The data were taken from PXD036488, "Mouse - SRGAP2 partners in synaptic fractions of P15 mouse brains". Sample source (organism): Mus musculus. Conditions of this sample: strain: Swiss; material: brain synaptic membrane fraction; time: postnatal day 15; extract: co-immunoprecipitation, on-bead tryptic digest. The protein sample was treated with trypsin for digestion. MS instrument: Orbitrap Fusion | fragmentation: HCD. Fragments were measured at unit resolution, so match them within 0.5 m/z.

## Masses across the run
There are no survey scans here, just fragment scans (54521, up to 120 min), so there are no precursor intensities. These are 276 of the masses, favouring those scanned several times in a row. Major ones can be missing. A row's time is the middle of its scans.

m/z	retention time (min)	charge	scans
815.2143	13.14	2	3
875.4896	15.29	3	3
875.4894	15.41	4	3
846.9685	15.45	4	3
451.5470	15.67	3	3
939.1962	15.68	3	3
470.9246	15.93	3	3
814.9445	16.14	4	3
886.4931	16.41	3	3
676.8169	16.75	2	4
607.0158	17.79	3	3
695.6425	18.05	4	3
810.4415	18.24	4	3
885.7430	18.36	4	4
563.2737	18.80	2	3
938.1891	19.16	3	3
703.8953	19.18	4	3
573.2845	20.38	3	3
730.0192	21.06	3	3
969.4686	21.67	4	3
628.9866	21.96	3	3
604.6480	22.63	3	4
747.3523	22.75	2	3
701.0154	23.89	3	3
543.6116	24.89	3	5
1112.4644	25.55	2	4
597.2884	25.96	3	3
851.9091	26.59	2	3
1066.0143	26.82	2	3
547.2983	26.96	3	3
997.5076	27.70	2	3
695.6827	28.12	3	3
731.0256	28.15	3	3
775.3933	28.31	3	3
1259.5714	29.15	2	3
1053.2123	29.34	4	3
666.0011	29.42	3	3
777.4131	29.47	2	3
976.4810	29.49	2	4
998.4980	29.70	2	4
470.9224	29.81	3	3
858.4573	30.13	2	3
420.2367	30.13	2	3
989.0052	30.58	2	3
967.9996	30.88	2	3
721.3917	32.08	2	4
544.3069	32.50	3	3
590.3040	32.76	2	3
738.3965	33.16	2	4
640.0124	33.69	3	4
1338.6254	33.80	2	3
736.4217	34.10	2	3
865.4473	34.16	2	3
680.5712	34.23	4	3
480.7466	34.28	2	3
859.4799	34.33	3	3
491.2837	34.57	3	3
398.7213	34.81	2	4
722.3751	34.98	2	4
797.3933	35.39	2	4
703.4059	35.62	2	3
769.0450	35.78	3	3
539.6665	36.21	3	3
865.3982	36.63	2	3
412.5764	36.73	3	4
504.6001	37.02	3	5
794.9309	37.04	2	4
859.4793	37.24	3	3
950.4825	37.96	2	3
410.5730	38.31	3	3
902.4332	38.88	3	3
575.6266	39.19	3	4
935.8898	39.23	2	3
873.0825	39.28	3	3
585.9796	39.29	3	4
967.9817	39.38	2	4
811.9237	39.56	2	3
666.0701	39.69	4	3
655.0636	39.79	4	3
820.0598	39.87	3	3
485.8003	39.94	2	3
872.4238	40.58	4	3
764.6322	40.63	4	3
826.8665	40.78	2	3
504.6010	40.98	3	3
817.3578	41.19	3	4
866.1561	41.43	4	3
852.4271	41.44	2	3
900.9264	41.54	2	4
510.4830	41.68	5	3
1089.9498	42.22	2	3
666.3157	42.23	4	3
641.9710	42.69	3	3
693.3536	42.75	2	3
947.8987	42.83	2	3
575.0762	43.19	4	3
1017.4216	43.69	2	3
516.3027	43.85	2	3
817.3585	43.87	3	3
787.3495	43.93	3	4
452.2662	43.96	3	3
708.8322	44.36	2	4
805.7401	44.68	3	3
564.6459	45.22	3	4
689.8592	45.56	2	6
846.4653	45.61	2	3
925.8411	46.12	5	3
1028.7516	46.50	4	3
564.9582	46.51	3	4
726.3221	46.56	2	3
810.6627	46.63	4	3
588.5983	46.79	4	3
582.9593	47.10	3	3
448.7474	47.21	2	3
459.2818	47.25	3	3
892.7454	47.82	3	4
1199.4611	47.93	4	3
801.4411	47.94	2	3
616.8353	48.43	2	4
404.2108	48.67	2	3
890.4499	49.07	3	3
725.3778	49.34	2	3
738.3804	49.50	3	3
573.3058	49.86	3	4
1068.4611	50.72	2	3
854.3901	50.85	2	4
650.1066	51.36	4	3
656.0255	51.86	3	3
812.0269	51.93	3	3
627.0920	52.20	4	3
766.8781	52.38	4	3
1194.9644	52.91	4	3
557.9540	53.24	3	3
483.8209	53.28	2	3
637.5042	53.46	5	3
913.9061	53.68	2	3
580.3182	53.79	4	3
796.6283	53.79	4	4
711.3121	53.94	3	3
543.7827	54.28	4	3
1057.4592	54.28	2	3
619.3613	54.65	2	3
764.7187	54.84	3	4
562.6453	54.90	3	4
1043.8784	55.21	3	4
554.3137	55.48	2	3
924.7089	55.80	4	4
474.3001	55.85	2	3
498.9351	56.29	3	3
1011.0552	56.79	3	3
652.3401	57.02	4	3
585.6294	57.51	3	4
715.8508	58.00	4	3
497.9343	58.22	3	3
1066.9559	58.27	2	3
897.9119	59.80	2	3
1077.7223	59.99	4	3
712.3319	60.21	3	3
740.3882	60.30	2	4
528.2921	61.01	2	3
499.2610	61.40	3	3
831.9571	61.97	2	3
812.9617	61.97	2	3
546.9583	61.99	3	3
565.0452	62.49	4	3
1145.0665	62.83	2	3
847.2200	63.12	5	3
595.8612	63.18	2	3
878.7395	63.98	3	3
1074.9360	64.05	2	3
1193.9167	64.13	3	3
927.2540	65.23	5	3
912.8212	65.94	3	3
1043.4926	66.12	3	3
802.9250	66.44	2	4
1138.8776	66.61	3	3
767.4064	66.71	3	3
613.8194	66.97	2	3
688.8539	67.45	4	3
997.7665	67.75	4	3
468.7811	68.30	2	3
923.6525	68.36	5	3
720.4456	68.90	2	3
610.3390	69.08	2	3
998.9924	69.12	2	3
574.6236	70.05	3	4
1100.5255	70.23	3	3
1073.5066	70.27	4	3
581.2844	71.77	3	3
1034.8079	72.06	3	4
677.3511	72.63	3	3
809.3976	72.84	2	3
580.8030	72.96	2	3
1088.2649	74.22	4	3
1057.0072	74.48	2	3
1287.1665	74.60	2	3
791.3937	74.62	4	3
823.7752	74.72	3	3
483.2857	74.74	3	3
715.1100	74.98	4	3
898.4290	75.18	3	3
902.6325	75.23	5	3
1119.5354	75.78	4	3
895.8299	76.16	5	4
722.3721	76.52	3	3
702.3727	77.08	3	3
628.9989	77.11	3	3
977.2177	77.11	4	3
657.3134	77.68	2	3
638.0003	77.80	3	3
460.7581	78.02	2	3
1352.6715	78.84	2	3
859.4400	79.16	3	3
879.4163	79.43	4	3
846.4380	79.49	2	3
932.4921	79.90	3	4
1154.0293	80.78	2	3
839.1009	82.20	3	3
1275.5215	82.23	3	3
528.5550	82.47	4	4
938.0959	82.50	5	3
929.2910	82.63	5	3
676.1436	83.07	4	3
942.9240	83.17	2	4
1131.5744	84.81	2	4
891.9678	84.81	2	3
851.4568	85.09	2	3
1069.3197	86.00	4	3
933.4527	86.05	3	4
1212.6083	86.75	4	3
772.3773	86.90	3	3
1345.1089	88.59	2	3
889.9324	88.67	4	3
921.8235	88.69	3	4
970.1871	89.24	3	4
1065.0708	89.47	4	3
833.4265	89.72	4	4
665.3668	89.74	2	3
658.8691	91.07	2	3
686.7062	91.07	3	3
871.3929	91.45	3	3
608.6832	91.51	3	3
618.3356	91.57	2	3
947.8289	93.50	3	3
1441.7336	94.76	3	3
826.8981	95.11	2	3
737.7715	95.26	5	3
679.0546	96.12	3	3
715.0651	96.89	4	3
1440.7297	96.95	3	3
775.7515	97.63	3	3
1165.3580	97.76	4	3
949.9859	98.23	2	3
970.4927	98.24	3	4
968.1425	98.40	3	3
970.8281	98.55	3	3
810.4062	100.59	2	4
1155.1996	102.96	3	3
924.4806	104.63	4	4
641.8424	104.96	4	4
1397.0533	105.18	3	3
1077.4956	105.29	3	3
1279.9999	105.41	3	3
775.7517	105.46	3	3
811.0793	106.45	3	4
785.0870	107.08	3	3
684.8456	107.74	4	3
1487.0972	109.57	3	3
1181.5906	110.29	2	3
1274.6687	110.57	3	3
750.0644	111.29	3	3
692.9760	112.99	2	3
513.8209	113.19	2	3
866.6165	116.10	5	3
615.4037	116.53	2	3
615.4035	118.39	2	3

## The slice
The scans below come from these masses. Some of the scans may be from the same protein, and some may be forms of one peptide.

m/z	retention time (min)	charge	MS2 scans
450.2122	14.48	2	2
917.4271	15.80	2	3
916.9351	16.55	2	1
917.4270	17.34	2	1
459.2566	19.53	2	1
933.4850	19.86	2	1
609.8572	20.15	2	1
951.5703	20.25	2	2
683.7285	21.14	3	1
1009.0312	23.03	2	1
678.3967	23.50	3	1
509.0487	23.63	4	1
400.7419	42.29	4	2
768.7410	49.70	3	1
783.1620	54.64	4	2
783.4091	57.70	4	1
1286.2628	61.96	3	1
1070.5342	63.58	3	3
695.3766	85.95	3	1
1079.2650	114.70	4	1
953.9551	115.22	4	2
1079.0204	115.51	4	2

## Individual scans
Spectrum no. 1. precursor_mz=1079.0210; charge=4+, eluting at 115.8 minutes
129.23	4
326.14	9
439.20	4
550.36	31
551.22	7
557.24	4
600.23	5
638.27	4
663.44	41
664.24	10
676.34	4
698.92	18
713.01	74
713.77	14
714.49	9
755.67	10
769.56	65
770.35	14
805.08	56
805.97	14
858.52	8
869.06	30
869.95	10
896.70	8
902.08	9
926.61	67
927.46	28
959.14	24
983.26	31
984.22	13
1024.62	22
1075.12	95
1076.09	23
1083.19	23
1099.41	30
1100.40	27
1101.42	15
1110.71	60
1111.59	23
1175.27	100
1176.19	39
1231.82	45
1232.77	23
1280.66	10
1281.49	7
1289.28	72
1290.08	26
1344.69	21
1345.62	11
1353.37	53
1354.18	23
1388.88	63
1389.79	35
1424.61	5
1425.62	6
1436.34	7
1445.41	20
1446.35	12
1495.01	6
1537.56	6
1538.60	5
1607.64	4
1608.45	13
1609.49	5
Top candidate: SFNNHRPMDPEVIAQDIEATMNSALNELQELERQSSAK
P(correct): 99%
Runners-up: none
Ion assignments: 550.36 [b9++], 600.23 [b5], 663.44 [b11++], 676.34 [y6], 713.01 [b12++], 769.56 [b13++], 805.08 [y7], 805.97 [y7 isotope], 858.52 [y15++], 869.06 [b15++], 902.08 [y16++ or y24+++], 959.14 [y17++], 983.26 [b17++], 1024.62 [y18++], 1075.12 [y19++], 1083.19 [b19++], 1099.41 [b9], 1110.71 [y20++ or y30+++], 1175.27 [y10], 1176.19 [y10 isotope], 1231.82 [y22++], 1289.28 [y23++], 1353.37 [y24++], 1388.88 [y25++], 1424.61 [b12], 1445.41 [y26++], 1495.01 [y27++], 1537.56 [b13], 1538.60 [b13 isotope], 1607.64 [y29++], 1608.45 [b14], 1609.49 [b14 isotope]

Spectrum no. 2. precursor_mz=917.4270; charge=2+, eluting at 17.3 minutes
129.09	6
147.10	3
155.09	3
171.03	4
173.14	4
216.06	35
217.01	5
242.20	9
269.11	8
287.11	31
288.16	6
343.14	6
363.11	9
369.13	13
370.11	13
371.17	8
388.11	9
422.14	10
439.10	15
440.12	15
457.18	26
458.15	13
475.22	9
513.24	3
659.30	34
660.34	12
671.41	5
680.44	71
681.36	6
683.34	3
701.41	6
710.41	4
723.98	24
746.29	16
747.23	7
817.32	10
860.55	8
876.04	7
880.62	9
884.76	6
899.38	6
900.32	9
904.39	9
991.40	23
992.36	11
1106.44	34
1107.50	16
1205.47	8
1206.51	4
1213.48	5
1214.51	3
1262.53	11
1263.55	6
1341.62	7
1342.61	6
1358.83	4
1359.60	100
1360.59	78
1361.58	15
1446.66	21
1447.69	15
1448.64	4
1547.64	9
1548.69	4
Top candidate: TNATSPGVN(+0.98)SSASPQATDK
P(correct): 98%
Runners-up: none
Ion assignments: 129.09 [y1-H2O], 147.10 [y1], 216.06 [b2], 269.11 [b3-H2O], 287.11 [b3], 363.11 [y3], 388.11 [b4], 457.18 [b5-H2O], 475.22 [b5], 659.30 [y6], 660.34 [y6 isotope], 671.41 [y14-H2O++], 680.44 [y14++], 710.41 [b8-H2O], 723.98 [y15++], 746.29 [y7], 747.23 [y7 isotope], 817.32 [y8], 904.39 [y9], 991.40 [y10], 992.36 [y10 isotope], 1106.44 [y11], 1107.50 [y11 isotope], 1205.47 [y12], 1206.51 [y12 isotope], 1262.53 [y13], 1263.55 [y13 isotope], 1341.62 [y14-H2O], 1359.60 [y14], 1360.59 [y14 isotope], 1446.66 [y15], 1447.69 [y15 isotope], 1547.64 [y16], 1548.69 [y16 isotope]

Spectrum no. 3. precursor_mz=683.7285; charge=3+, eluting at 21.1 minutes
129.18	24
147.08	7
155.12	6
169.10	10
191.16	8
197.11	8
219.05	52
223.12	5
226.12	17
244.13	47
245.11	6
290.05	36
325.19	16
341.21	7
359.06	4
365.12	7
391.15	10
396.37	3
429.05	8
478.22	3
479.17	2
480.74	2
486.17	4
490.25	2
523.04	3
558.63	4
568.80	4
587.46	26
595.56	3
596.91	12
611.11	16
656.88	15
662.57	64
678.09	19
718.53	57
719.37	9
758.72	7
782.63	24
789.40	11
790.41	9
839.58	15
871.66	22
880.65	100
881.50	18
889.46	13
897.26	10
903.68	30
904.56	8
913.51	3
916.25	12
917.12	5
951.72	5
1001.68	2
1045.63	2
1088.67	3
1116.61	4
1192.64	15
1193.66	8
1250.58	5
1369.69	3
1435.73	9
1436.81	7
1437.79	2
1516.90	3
Top candidate: M(+15.99)AAPVKPPATRPKPTVFPK
P(correct): 99%
Runners-up: none
Ion assignments: 129.18 [y1-H2O], 147.08 [y1], 191.16 [a2], 219.05 [b2], 226.12 [y2-H2O], 244.13 [y2], 290.05 [b3], 391.15 [y3], 486.17 [b5], 490.25 [y4], 568.80 [b11++], 587.46 [y16+++], 611.11 [y17+++], 678.09 [parent-H2O+++], 718.53 [y13++], 782.63 [y14++], 871.66 [y16-H2O++], 880.65 [y16++], 903.68 [b17++], 913.51 [y8], 916.25 [y17++], 951.72 [y18++], 1435.73 [y13], 1436.81 [y13 isotope]

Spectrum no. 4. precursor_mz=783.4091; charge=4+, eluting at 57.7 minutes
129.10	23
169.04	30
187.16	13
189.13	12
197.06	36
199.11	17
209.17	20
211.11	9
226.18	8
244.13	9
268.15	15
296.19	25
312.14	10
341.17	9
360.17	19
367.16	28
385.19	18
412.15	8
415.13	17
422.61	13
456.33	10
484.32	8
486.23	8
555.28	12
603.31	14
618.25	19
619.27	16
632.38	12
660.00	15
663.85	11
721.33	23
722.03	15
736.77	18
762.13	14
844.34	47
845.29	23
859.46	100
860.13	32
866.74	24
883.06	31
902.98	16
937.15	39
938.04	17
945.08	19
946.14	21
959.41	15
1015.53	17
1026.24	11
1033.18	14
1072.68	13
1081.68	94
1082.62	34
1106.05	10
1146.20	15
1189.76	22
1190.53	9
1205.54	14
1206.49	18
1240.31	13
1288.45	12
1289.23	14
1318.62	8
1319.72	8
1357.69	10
Top candidate: TSPVVAPTSEPSSPLHTQ(+0.98)LLKDPEPAFQR
P(correct): 80%
Runners-up: none
Ion assignments: 189.13 [b2], 268.15 [b3-H2O], 367.16 [b4-H2O], 385.19 [b4], 422.61 [y7++], 484.32 [b5], 555.28 [b6], 618.25 [y5], 722.03 [y12++], 844.34 [y7], 845.29 [y7 isotope], 859.46 [y23+++], 883.06 [y24+++], 937.15 [y16-H2O++], 946.14 [y16++], 959.41 [y8], 1033.18 [y18++], 1072.68 [y19-H2O++], 1081.68 [y19++], 1146.20 [y20++], 1189.76 [y21++], 1240.31 [y22++], 1288.45 [y23++], 1319.72 [b14-H2O]

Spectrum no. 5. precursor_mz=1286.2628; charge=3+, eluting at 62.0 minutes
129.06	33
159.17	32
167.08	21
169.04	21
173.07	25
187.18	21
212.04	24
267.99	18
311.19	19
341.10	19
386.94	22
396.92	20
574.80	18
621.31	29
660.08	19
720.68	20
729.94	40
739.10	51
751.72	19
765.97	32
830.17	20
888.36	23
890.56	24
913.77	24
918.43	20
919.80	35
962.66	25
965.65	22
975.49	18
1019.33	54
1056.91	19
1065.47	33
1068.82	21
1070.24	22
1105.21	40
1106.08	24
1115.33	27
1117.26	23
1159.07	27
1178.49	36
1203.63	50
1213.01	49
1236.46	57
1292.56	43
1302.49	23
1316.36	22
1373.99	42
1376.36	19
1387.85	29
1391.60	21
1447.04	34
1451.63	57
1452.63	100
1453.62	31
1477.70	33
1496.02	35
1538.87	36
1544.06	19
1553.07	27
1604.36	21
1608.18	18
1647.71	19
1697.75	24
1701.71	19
Top candidate: KSQASEASETPMAASVAPSTPEEYLSGPEEDTSTLEK picked at isotope +2
P(correct): 90%
Runners-up: none
Ion assignments: 129.06 [y1-H2O], 173.07 [b3++], 574.80 [y10++], 660.08 [b13++], 739.10 [b15++], 918.43 [b9], 962.66 [y17++], 1019.33 [b10], 1056.91 [y19++], 1105.21 [y20++], 1292.56 [y12], 1697.75 [y15]

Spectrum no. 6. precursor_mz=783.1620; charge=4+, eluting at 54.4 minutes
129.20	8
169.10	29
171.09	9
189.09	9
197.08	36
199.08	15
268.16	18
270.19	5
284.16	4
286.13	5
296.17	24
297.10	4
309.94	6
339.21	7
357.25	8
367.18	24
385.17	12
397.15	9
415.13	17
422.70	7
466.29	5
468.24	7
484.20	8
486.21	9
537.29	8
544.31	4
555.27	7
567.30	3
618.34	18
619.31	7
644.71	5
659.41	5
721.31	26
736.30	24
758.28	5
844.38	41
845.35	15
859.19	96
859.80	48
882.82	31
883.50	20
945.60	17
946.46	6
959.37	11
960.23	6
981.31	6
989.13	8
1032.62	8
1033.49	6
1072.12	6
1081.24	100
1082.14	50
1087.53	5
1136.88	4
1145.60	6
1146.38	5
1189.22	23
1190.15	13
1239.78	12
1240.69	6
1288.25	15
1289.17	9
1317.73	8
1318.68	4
Top candidate: TSPVVAPTSEPSSPLHTQLLKDPEPAFQR
P(correct): 99%
Runners-up: none
Ion assignments: 171.09 [b2-H2O], 189.09 [b2], 268.16 [b3-H2O], 357.25 [a4], 367.18 [b4-H2O], 385.17 [b4], 422.70 [y7++], 466.29 [b5-H2O], 484.20 [b5], 537.29 [b6-H2O], 544.31 [y9++], 555.27 [b6], 618.34 [y5], 619.31 [y5 isotope], 721.31 [y19+++ or y12++], 844.38 [y7], 845.35 [y7 isotope], 859.19 [y23+++], 882.82 [y24+++], 945.60 [y16++], 959.37 [y8], 960.23 [y8 isotope], 981.31 [y27+++], 989.13 [y17++], 1032.62 [y18++], 1072.12 [y19-H2O++], 1081.24 [y19++], 1087.53 [y9], 1145.60 [y20++], 1189.22 [y21++], 1239.78 [y22++], 1288.25 [y23++]

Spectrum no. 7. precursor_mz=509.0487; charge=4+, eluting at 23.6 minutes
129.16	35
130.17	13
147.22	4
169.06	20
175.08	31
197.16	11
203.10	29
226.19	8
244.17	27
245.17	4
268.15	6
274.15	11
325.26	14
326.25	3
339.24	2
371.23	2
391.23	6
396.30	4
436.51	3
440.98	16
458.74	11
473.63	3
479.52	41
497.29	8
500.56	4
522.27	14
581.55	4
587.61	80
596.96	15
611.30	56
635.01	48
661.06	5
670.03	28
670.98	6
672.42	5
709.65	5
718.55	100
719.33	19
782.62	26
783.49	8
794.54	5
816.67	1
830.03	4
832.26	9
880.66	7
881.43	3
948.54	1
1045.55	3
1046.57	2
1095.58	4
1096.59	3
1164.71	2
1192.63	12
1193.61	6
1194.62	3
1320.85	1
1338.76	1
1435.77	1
Against scan 3, the neutral mass is about 16.00 Da lighter. Recurring here: that scan's y2, y3, y13, y13++, y14++, y16++, y16+++ and y17+++. Shifted by that mass: that scan's b2 to 203.10, b3 to 274.15.
Top candidate: MAAPVKPPATRPKPTVFPK
P(correct): 99%
Runners-up: none
Ion assignments: 129.16 [y1-H2O], 147.22 [y1], 175.08 [a2], 203.10 [b2], 226.19 [y2-H2O], 244.17 [y2], 274.15 [b3], 371.23 [b4], 391.23 [y3], 440.98 [y12-H2O+++], 479.52 [y13+++], 522.27 [y14+++], 587.61 [y16+++], 611.30 [y17+++], 635.01 [y18+++], 661.06 [y12-H2O++], 670.03 [y12++], 709.65 [y13-H2O++], 718.55 [y13++], 782.62 [y14++], 832.26 [y15++], 880.66 [y16++], 1338.76 [y12], 1435.77 [y13]

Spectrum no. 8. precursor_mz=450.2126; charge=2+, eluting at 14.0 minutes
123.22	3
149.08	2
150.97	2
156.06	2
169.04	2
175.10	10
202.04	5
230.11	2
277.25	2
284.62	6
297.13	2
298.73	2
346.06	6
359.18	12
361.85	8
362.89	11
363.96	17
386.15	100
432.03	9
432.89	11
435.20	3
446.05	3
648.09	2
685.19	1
Top candidate: M(+15.99)THQGGPR
P(correct): 40%
Runners-up: none
Ion assignments: 175.10 [y1], 386.15 [y4 or b3]

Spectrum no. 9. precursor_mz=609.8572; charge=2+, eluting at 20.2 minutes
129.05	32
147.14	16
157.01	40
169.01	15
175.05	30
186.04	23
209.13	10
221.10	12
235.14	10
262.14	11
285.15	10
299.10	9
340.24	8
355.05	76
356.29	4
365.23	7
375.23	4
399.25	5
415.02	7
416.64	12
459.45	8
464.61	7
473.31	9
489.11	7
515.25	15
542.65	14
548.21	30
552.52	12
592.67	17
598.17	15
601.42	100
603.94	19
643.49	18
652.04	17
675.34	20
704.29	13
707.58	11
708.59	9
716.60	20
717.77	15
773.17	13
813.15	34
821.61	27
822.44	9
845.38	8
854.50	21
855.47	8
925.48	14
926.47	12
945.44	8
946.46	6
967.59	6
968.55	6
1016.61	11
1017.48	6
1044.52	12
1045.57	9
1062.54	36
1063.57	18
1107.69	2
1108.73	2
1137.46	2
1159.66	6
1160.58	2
Top candidate: RHAPLEQLVR
P(correct): 99%
Runners-up: none
Ion assignments: 129.05 [a1], 157.01 [y1-H2O], 175.05 [y1], 365.23 [b3], 416.64 [b7++], 473.31 [b8++], 515.25 [y4], 704.29 [b6], 854.50 [y7], 855.47 [y7 isotope], 925.48 [y8], 945.44 [b8], 1044.52 [b9], 1062.54 [y9], 1063.57 [y9 isotope]

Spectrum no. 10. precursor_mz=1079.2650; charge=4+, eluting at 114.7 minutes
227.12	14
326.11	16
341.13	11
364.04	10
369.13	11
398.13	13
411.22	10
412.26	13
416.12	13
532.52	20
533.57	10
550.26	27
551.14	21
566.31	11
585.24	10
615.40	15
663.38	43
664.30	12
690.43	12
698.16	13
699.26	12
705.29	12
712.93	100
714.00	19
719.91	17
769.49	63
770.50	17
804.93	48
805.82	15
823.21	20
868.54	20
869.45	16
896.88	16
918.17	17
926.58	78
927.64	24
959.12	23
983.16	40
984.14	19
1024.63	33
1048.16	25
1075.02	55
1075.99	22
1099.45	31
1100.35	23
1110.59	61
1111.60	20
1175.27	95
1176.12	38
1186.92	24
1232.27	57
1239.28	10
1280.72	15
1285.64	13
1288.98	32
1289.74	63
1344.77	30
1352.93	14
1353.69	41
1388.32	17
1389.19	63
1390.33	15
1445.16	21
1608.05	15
Compared with scan 1, the neutral mass is about 0.98 Da heavier. Recurring here: scan 1's b13++, b17++, y17++, y18++, y23++, y24++, y25++ and y29++.
Top candidate: SFNNHRPMDPEVIAQ(+0.98)DIEATMNSALNELQELERQSSAK
P(correct): 70%
Runners-up: none
Ion assignments: 550.26 [b9++], 663.38 [b11++], 712.93 [b12++], 769.49 [b13++], 804.93 [b14++], 918.17 [y8], 926.58 [y25+++], 959.12 [y17++], 983.16 [b17++], 1024.63 [y18++], 1048.16 [b18++], 1099.45 [b9], 1100.35 [b9 isotope], 1110.59 [y20++], 1175.27 [y10 or y21++], 1186.92 [y32+++], 1288.98 [y23++], 1353.69 [y24++], 1389.19 [y25++], 1608.05 [y29++]

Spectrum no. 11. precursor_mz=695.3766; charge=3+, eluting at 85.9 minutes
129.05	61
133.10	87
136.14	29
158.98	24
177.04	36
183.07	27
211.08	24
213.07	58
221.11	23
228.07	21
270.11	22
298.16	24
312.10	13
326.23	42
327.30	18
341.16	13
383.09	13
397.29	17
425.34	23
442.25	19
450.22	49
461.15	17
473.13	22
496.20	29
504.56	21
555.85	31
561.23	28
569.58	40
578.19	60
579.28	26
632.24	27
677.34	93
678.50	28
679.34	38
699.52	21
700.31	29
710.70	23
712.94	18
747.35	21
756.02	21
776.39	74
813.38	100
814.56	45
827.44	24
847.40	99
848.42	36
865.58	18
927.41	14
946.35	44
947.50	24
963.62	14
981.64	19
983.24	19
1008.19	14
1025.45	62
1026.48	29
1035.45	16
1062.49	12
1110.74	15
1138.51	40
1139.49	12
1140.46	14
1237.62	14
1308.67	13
Top candidate: DNRNSLLPDIVAVVQSSRT
P(correct): 99%
Runners-up: none
Ion assignments: 450.22 [y4], 569.58 [b10++], 578.19 [y5], 579.28 [y5 isotope], 677.34 [y6], 678.50 [y6 isotope], 700.31 [b6], 776.39 [y7], 813.38 [b7], 814.56 [b7 isotope], 847.40 [y8], 848.42 [y8 isotope], 946.35 [y9], 947.50 [y9 isotope], 983.24 [b18++], 1025.45 [b9], 1026.48 [b9 isotope], 1138.51 [b10], 1139.49 [b10 isotope], 1237.62 [b11], 1308.67 [b12]

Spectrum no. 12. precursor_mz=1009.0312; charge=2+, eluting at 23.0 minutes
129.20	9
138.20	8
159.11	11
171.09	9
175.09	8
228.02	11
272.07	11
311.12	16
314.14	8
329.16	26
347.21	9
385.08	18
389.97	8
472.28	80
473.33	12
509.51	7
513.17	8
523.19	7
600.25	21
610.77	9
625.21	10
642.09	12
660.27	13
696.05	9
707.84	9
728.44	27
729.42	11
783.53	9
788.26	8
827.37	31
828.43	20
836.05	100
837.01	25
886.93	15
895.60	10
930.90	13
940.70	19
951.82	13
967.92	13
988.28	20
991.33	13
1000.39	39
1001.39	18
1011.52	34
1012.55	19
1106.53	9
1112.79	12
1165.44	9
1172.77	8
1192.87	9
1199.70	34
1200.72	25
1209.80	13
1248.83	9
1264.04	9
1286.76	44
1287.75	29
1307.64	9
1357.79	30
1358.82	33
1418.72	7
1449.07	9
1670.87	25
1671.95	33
Top candidate: ASSTPSEASSTALVQKPVTR
P(correct): 99%
Runners-up: none
Ion assignments: 159.11 [b2], 175.09 [y1], 228.02 [b3-H2O], 329.16 [b4-H2O], 347.21 [b4], 472.28 [y4], 473.33 [y4 isotope], 513.17 [b6-H2O], 600.25 [y5 or y11++], 660.27 [b7], 728.44 [y6], 729.42 [y6 isotope], 827.37 [y7], 828.43 [y7 isotope], 836.05 [y16++], 886.93 [y17++], 940.70 [y8], 1000.39 [parent-H2O++], 1011.52 [y9], 1012.55 [y9 isotope], 1112.79 [y10], 1199.70 [y11], 1200.72 [y11 isotope], 1286.76 [y12], 1287.75 [y12 isotope], 1357.79 [y13], 1670.87 [y16]

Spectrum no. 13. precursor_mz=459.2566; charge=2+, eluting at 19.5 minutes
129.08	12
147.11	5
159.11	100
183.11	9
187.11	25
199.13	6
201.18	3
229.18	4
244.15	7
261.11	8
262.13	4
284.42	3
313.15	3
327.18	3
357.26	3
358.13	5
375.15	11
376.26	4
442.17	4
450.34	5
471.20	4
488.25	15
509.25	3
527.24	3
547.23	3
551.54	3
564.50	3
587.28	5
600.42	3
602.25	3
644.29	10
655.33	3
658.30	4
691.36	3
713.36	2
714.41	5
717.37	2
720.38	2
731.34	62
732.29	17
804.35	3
Top candidate: SVSGVLNGGK
P(correct): 99%
Runners-up: none
Ion assignments: 129.08 [y1-H2O], 147.11 [y1], 159.11 [a2], 187.11 [b2], 244.15 [y3-NH3], 261.11 [y3], 313.15 [b4-H2O], 358.13 [y4-NH3], 375.15 [y4], 376.26 [y4 isotope], 450.34 [parent-H2O++], 471.20 [y5-NH3], 488.25 [y5], 587.28 [y6], 644.29 [y7], 713.36 [y8-H2O], 731.34 [y8], 732.29 [y8 isotope]

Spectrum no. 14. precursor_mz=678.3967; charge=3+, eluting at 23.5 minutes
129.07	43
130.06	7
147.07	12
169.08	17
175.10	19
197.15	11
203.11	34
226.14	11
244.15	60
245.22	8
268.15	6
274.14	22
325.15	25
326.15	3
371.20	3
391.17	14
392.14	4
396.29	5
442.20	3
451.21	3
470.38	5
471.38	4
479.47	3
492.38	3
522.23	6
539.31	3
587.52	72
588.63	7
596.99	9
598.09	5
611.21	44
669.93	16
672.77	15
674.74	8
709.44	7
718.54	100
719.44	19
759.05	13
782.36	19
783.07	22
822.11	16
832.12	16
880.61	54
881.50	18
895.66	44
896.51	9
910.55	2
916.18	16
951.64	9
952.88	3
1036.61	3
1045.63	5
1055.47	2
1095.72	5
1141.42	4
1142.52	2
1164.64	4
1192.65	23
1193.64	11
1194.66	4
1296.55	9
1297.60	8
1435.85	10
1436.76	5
Same neutral mass as scan 7, in a different charge state and at about the same time. The peaks in common include scan 7's y12++, y13, y13++, y14++, y15++, y16++, y16+++ and y17+++.
Top candidate: MAAPVKPPATRPKPTVFPK
P(correct): 98%
Runners-up: none
Ion assignments: 129.07 [y1-H2O], 147.07 [y1], 175.10 [a2], 203.11 [b2], 226.14 [y2-H2O], 244.15 [y2], 274.14 [b3], 371.20 [b4], 391.17 [y3], 392.14 [y3 isotope], 442.20 [a5], 470.38 [b5], 587.52 [y16+++], 611.21 [y17+++], 669.93 [y12++], 672.77 [parent-H2O+++], 709.44 [y13-H2O++], 718.54 [y13++], 782.36 [y14++], 822.11 [b16++], 832.12 [y15++], 880.61 [y16++], 895.66 [b17++], 916.18 [y17++], 951.64 [y18++], 1435.85 [y13], 1436.76 [y13 isotope]

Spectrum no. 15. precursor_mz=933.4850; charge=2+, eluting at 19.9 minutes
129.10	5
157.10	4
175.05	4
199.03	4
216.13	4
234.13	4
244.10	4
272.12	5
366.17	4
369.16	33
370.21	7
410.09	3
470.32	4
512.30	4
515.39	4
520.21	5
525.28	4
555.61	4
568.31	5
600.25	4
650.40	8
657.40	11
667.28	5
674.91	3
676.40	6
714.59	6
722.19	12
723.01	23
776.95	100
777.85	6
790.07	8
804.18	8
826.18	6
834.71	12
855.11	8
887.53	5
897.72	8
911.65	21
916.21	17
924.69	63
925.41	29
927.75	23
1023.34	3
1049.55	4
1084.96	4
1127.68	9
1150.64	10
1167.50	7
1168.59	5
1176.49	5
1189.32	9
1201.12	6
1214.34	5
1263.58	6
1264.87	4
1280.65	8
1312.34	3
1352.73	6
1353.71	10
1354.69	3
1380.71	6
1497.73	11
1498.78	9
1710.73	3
Top candidate: VVDNSALGSTPYHRPPR
P(correct): 99%
Runners-up: none
Ion assignments: 157.10 [y1-H2O], 175.05 [y1], 199.03 [b2], 272.12 [y2], 369.16 [y3], 370.21 [y3 isotope], 410.09 [b4-H2O], 512.30 [y8++], 515.39 [b5], 525.28 [y4], 568.31 [b6-H2O], 676.40 [y12++], 776.95 [y14++], 834.71 [y15++], 924.69 [parent-H2O++], 925.41 [parent-NH3++], 1150.64 [y10-NH3], 1167.50 [y10], 1168.59 [y10 isotope], 1176.49 [a12], 1263.58 [y11-NH3], 1280.65 [y11], 1497.73 [b14], 1498.78 [b14 isotope]

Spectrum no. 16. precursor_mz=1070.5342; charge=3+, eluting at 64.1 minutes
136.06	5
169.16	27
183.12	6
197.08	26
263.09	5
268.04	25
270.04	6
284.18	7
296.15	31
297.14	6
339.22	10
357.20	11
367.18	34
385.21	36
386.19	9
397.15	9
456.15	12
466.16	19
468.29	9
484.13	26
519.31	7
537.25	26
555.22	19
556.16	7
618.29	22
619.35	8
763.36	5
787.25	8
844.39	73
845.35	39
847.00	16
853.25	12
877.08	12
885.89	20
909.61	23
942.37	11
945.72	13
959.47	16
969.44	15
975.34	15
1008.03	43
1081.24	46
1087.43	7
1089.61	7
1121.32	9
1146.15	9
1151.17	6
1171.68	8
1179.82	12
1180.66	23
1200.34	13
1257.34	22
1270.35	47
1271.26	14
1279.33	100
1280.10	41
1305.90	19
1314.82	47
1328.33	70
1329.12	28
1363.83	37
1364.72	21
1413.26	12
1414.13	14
Against scan 6, this peptide measures about 79.96 Da heavier. Recurring here: scan 6's b4, b5, b6, y5, y7, y8, y9 and y16++. Shifted by that mass, divided by the ion's charge: that scan's y19++ to 1121.32, y23++ to 1328.33, y23+++ to 885.89, y24+++ to 909.61, y27+++ to 1008.03.
Top candidate: TSPVVAPTSEPSS(+79.97)PLHTQLLKDPEPAFQR
P(correct): 50%
Runners-up: TSPVVAPTS(+79.97)EPSSPLHTQLLKDPEPAFQR - 15%; TSPVVAPTSEPS(+79.97)SPLHTQLLKDPEPAFQR - 15%; TSPVVAPTSEPSSPLHT(+79.97)QLLKDPEPAFQR - 5%
The fragments leave the site open.
Ion assignments under the best match: 268.04 [b3-H2O], 357.20 [a4], 367.18 [b4-H2O], 385.21 [b4], 386.19 [b4 isotope], 456.15 [a5], 466.16 [b5-H2O], 484.13 [b5], 537.25 [b6-H2O], 555.22 [b6], 556.16 [b6 isotope], 618.29 [y5], 619.35 [y5 isotope], 844.39 [y7], 845.35 [y7 isotope], 885.89 [y23+++], 909.61 [y24+++], 945.72 [y16++], 959.47 [y8], 969.44 [b10], 1008.03 [y27+++], 1087.43 [y9], 1121.32 [y19++], 1279.33 [y23-H3PO4++ or y22++], 1314.82 [y24-H3PO4++], 1328.33 [y23++], 1363.83 [y24++], 1413.26 [y25++]

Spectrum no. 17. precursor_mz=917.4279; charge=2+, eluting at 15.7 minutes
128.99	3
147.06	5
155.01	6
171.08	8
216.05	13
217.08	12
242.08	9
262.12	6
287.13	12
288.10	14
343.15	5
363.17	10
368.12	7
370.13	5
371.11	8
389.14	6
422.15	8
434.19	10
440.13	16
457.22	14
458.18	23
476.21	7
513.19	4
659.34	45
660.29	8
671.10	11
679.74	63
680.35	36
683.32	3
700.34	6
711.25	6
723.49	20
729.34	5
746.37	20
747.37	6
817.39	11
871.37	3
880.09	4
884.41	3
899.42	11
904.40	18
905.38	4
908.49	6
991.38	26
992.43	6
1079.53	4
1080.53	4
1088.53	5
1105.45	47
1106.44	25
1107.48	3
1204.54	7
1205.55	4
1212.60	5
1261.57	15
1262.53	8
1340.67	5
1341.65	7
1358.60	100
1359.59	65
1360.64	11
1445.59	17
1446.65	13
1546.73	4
The same precursor as scan 2, but 2 min earlier. A modification may sit on another residue here, which would move the fragments between the two sites. The peaks in common include that scan's y1, y3, y6, y7, y8, y9, y10 and y15++.
Top candidate: TN(+0.98)ATSPGVNSSASPQATDK
P(correct): 98%
Runners-up: none
Ion assignments: 128.99 [y1-H2O], 147.06 [y1], 217.08 [b2], 262.12 [y2], 288.10 [b3], 363.17 [y3], 371.11 [b4-H2O], 389.14 [b4], 434.19 [y4], 458.18 [b5-H2O], 476.21 [b5], 659.34 [y6], 660.29 [y6 isotope], 679.74 [y14++], 711.25 [b8-H2O], 723.49 [y15++], 746.37 [y7], 747.37 [y7 isotope], 817.39 [y8], 904.40 [y9], 905.38 [y9 isotope], 908.49 [parent-H2O++], 991.38 [y10], 992.43 [y10 isotope], 1105.45 [y11], 1106.44 [y11 isotope], 1204.54 [y12], 1205.55 [y12 isotope], 1261.57 [y13], 1262.53 [y13 isotope], 1340.67 [y14-H2O], 1341.65 [y14-NH3], 1358.60 [y14], 1359.59 [y14 isotope], 1445.59 [y15], 1446.65 [y15 isotope], 1546.73 [y16]

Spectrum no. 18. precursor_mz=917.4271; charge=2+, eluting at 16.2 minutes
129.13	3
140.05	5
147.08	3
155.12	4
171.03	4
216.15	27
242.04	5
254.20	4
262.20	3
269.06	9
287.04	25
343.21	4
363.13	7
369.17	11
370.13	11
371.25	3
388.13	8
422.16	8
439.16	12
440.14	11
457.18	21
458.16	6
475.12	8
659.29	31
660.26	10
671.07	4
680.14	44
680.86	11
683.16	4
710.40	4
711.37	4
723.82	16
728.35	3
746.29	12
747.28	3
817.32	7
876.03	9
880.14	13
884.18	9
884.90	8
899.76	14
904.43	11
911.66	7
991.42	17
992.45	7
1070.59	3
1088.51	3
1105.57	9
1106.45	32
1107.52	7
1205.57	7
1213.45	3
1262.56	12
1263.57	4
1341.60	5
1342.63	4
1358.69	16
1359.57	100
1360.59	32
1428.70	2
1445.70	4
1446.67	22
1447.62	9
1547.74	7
Same precursor as scan 2. The peaks in common include scan 2's y11, y12, y13, y14, y14++, y15, y15++ and y16.
Top candidate: TNATSPGVN(+0.98)SSASPQATDK
P(correct): 98%
Runners-up: none
Ion assignments: 129.13 [y1-H2O], 147.08 [y1], 216.15 [b2], 262.20 [y2], 269.06 [b3-H2O], 287.04 [b3], 363.13 [y3], 388.13 [b4], 457.18 [b5-H2O], 475.12 [b5], 659.29 [y6], 660.26 [y6 isotope], 680.14 [y14++], 710.40 [b8-H2O], 723.82 [y15++], 746.29 [y7], 747.28 [y7 isotope], 817.32 [y8], 904.43 [y9], 991.42 [y10], 992.45 [y10 isotope], 1106.45 [y11], 1107.52 [y11 isotope], 1205.57 [y12], 1262.56 [y13], 1263.57 [y13 isotope], 1341.60 [y14-H2O], 1359.57 [y14], 1360.59 [y14 isotope], 1428.70 [y15-H2O], 1446.67 [y15], 1447.62 [y15 isotope], 1547.74 [y16]

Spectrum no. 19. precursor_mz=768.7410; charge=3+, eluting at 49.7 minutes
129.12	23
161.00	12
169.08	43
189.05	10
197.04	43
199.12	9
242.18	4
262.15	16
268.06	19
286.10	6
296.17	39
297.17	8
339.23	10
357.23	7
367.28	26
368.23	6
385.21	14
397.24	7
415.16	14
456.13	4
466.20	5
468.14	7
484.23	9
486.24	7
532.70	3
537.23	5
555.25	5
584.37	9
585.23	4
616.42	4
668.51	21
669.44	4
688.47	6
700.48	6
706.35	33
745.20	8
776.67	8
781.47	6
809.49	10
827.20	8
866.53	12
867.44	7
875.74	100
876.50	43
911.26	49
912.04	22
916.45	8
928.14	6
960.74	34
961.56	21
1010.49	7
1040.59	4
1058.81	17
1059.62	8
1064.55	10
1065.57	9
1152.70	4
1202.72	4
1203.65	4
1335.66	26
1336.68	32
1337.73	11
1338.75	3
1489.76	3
Against scan 6, the neutral mass is about 825.42 Da lighter. The peaks in common include that scan's b2, b4, b5 and b6. Moved by the same mass, divided by the ion's charge: that scan's y9 to 262.15 (y2 here), y19++ to 668.51 (y12++ here), y21++ to 776.67 (y14++ here), y22++ to 827.20 (y15++ here), y23++ to 875.74 (y16++ here).
Top candidate: TSPVVAPTSEPSSPLHTQLLKD
P(correct): 99%
Runners-up: none
Ion assignments: 161.00 [a2], 189.05 [b2], 262.15 [y2], 268.06 [b3-H2O], 286.10 [b3], 367.28 [b4-H2O], 368.23 [b4-H2O isotope], 385.21 [b4], 466.20 [b5-H2O], 484.23 [b5], 537.23 [b6-H2O], 555.25 [b6], 584.37 [y16+++], 616.42 [y5], 668.51 [y12++], 706.35 [y20+++], 776.67 [y14++], 827.20 [y15++], 866.53 [y16-H2O++], 875.74 [y16++], 911.26 [y17++], 960.74 [y18++], 1058.81 [y20++], 1064.55 [y9], 1335.66 [y12]

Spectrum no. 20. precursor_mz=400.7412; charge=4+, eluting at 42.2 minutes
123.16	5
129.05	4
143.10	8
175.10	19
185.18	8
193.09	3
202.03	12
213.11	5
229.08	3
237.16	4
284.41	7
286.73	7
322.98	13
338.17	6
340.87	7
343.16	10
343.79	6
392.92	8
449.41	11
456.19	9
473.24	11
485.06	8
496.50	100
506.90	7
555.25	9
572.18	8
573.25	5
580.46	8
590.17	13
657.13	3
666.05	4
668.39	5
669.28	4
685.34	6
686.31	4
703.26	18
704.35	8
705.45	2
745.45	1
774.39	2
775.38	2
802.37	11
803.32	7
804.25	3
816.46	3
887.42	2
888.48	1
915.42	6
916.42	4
Top candidate: KQASESGKVIVLVNK
P(correct): 90%
Runners-up: none
Ion assignments: 229.08 [a2], 237.16 [y4++], 286.73 [y5++], 343.16 [y6++ or y3-NH3], 392.92 [y7++], 449.41 [b9-H2O++], 456.19 [y4-NH3], 473.24 [y4], 555.25 [y5-NH3 or b11-H2O++], 572.18 [y5], 668.39 [y6-NH3], 685.34 [y6], 816.46 [b8], 915.42 [b9], 916.42 [b9 isotope]

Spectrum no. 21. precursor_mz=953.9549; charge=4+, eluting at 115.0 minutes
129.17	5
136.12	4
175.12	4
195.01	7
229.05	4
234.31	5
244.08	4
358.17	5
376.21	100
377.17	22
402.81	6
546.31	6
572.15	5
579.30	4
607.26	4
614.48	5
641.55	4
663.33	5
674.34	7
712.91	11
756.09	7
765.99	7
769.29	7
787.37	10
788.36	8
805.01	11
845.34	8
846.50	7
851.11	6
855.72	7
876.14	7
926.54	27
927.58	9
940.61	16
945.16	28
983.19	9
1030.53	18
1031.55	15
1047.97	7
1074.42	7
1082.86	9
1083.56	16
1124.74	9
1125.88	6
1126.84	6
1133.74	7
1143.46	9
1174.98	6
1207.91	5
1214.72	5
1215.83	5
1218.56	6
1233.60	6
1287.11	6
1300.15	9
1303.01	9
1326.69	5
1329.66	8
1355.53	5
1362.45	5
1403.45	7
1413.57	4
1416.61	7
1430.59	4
Top candidate: SFNNHRPMDPEVIAQDIEATMNSALNELQELER picked at isotope +1
P(correct): 40%
Runners-up: SFNNHRPMDPEVIAQDIEATMN(+0.98)SALNELQELER - 25%; SFNNHRPMDPEVIAQ(+0.98)DIEATMNSALNELQELER - 20%
Ion assignments under the best match: 175.12 [y1], 376.21 [y9-NH3+++ or y9-H2O+++], 546.31 [y4], 663.33 [b11++], 674.34 [y5], 712.91 [b12++], 787.37 [y6], 805.01 [b14++], 926.54 [b16++], 983.19 [b17++], 1030.53 [y8], 1031.55 [y8 isotope], 1082.86 [b19++], 1124.74 [b20-H2O++], 1133.74 [b20++], 1143.46 [y9], 1214.72 [y10], 1215.83 [y10 isotope]

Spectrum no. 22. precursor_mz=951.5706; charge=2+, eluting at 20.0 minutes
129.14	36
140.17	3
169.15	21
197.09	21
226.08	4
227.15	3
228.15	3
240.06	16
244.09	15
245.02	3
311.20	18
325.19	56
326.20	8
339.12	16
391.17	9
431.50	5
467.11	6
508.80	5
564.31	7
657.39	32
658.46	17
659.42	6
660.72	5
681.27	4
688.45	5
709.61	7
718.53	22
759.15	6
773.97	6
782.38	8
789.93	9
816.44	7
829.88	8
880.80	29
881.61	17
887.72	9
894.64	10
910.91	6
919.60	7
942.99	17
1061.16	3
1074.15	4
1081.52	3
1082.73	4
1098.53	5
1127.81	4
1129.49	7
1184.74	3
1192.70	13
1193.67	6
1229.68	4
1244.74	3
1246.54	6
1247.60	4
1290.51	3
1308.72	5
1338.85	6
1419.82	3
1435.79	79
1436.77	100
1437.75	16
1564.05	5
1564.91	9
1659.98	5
Compared with scan 7, this peptide measures about 131.04 Da lighter. Shared peaks include scan 7's y2, y3, y12, y13, y13++, y14++ and y16++. Shifted by that mass: that scan's b4 to 240.06 (b3 here).
Top candidate: AAPVKPPATRPKPTVFPK
P(correct): 99%
Runners-up: none
Ion assignments: 129.14 [y1-H2O], 226.08 [y2-H2O], 240.06 [b3], 244.09 [y2], 311.20 [a4], 339.12 [b4], 391.17 [y3], 467.11 [b5], 564.31 [b6], 688.45 [y6], 718.53 [y13++], 782.38 [y14++], 829.88 [b16++], 880.80 [y16++], 1338.85 [y12], 1435.79 [y13]

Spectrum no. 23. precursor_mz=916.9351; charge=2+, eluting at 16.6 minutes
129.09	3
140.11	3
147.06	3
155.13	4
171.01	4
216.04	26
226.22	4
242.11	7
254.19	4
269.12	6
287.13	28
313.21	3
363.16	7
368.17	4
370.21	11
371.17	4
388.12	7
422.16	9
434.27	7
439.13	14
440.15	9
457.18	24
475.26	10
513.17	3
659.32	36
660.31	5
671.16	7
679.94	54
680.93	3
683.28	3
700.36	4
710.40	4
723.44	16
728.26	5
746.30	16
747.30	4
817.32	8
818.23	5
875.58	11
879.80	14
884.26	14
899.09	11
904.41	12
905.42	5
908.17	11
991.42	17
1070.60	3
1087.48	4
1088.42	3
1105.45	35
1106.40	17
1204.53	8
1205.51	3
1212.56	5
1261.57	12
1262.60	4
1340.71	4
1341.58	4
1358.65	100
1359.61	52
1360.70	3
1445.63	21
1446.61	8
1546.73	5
Against scan 2, this peptide measures about 0.98 Da lighter. The peaks in common include scan 2's b5, y1, y3, y6, y7, y8, y9 and y10.
Top candidate: TNATSPGVNSSASPQATDK
P(correct): 99%
Runners-up: none
Ion assignments: 129.09 [y1-H2O], 147.06 [y1], 216.04 [b2], 269.12 [b3-H2O], 287.13 [b3], 363.16 [y3], 370.21 [b4-H2O], 388.12 [b4], 434.27 [y4], 457.18 [b5-H2O], 475.26 [b5], 659.32 [y6], 660.31 [y6 isotope], 679.94 [y14++], 700.36 [a8], 710.40 [b8-H2O], 723.44 [y15++], 746.30 [y7], 747.30 [y7 isotope], 817.32 [y8], 904.41 [y9], 905.42 [y9 isotope], 908.17 [parent-H2O++], 991.42 [y10], 1105.45 [y11], 1106.40 [y11 isotope], 1204.53 [y12], 1205.51 [y12 isotope], 1261.57 [y13], 1262.60 [y13 isotope], 1340.71 [y14-H2O], 1358.65 [y14], 1359.61 [y14 isotope], 1445.63 [y15], 1446.61 [y15 isotope], 1546.73 [y16]

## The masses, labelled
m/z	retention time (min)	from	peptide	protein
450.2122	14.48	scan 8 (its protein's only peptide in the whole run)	M(+15.99)THQGGPR (only a guess)	Gzmm, if the peptide is right (rests on one peptide)
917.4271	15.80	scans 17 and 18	TNATSPGVN(+0.98)SSASPQATDK	Srgap2
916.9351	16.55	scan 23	TNATSPGVNSSASPQATDK	Srgap2
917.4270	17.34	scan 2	TNATSPGVN(+0.98)SSASPQATDK	Srgap2
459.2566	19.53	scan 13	SVSGVLNGGK	Fgf13
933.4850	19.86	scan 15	VVDNSALGSTPYHRPPR	Mrpl14
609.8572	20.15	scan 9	RHAPLEQLVR	Numbl
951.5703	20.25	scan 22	AAPVKPPATRPKPTVFPK	Srgap2
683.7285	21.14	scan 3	M(+15.99)AAPVKPPATRPKPTVFPK	Srgap2
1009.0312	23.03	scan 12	ASSTPSEASSTALVQKPVTR	Mageh1
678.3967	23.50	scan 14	MAAPVKPPATRPKPTVFPK	Srgap2
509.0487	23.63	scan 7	MAAPVKPPATRPKPTVFPK	Srgap2
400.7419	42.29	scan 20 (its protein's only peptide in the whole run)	KQASESGKVIVLVNK	Ifih1 (rests on one peptide)
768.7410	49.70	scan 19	TSPVVAPTSEPSSPLHTQLLKD	Srgap2
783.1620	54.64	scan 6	TSPVVAPTSEPSSPLHTQLLKDPEPAFQR	Srgap2
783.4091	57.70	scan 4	TSPVVAPTSEPSSPLHTQ(+0.98)LLKDPEPAFQR (uncertain)	Srgap2, if the peptide is right
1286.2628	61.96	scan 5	KSQASEASETPMAASVAPSTPEEYLSGPEEDTSTLEK picked at isotope +2	Mageh1
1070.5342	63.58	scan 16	TSPVVAPTSEPSS(+79.97)PLHTQLLKDPEPAFQR (site uncertain)	Srgap2
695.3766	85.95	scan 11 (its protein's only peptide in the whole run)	DNRNSLLPDIVAVVQSSRT	Ntpcr (rests on one peptide)
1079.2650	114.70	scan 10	SFNNHRPMDPEVIAQ(+0.98)DIEATMNSALNELQELERQSSAK (uncertain)	Srgap2, if the peptide is right
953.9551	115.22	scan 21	SFNNHRPMDPEVIAQDIEATMNSALNELQELER picked at isotope +1 (only a guess)	Srgap2, if the peptide is right
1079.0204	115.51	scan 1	SFNNHRPMDPEVIAQDIEATMNSALNELQELERQSSAK	Srgap2

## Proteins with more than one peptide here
- Scans 1, 2, 3, 6, 7, 14, 16, 17, 18, 19, 22 and 23: 6 peptides of SLIT-ROBO Rho GTPase-activating protein 2 (Srgap2, Q91Z67). These scans cover residues 930-967, 982-1010 and 1030-1067 of its 1071 residues. Scans 4, 10 and 21 may belong here too.
- Scans 5 and 12: 2 peptides of Melanoma-associated antigen H1 (Mageh1, Q9NWG9). These scans cover residues 24-80 of its 218 residues.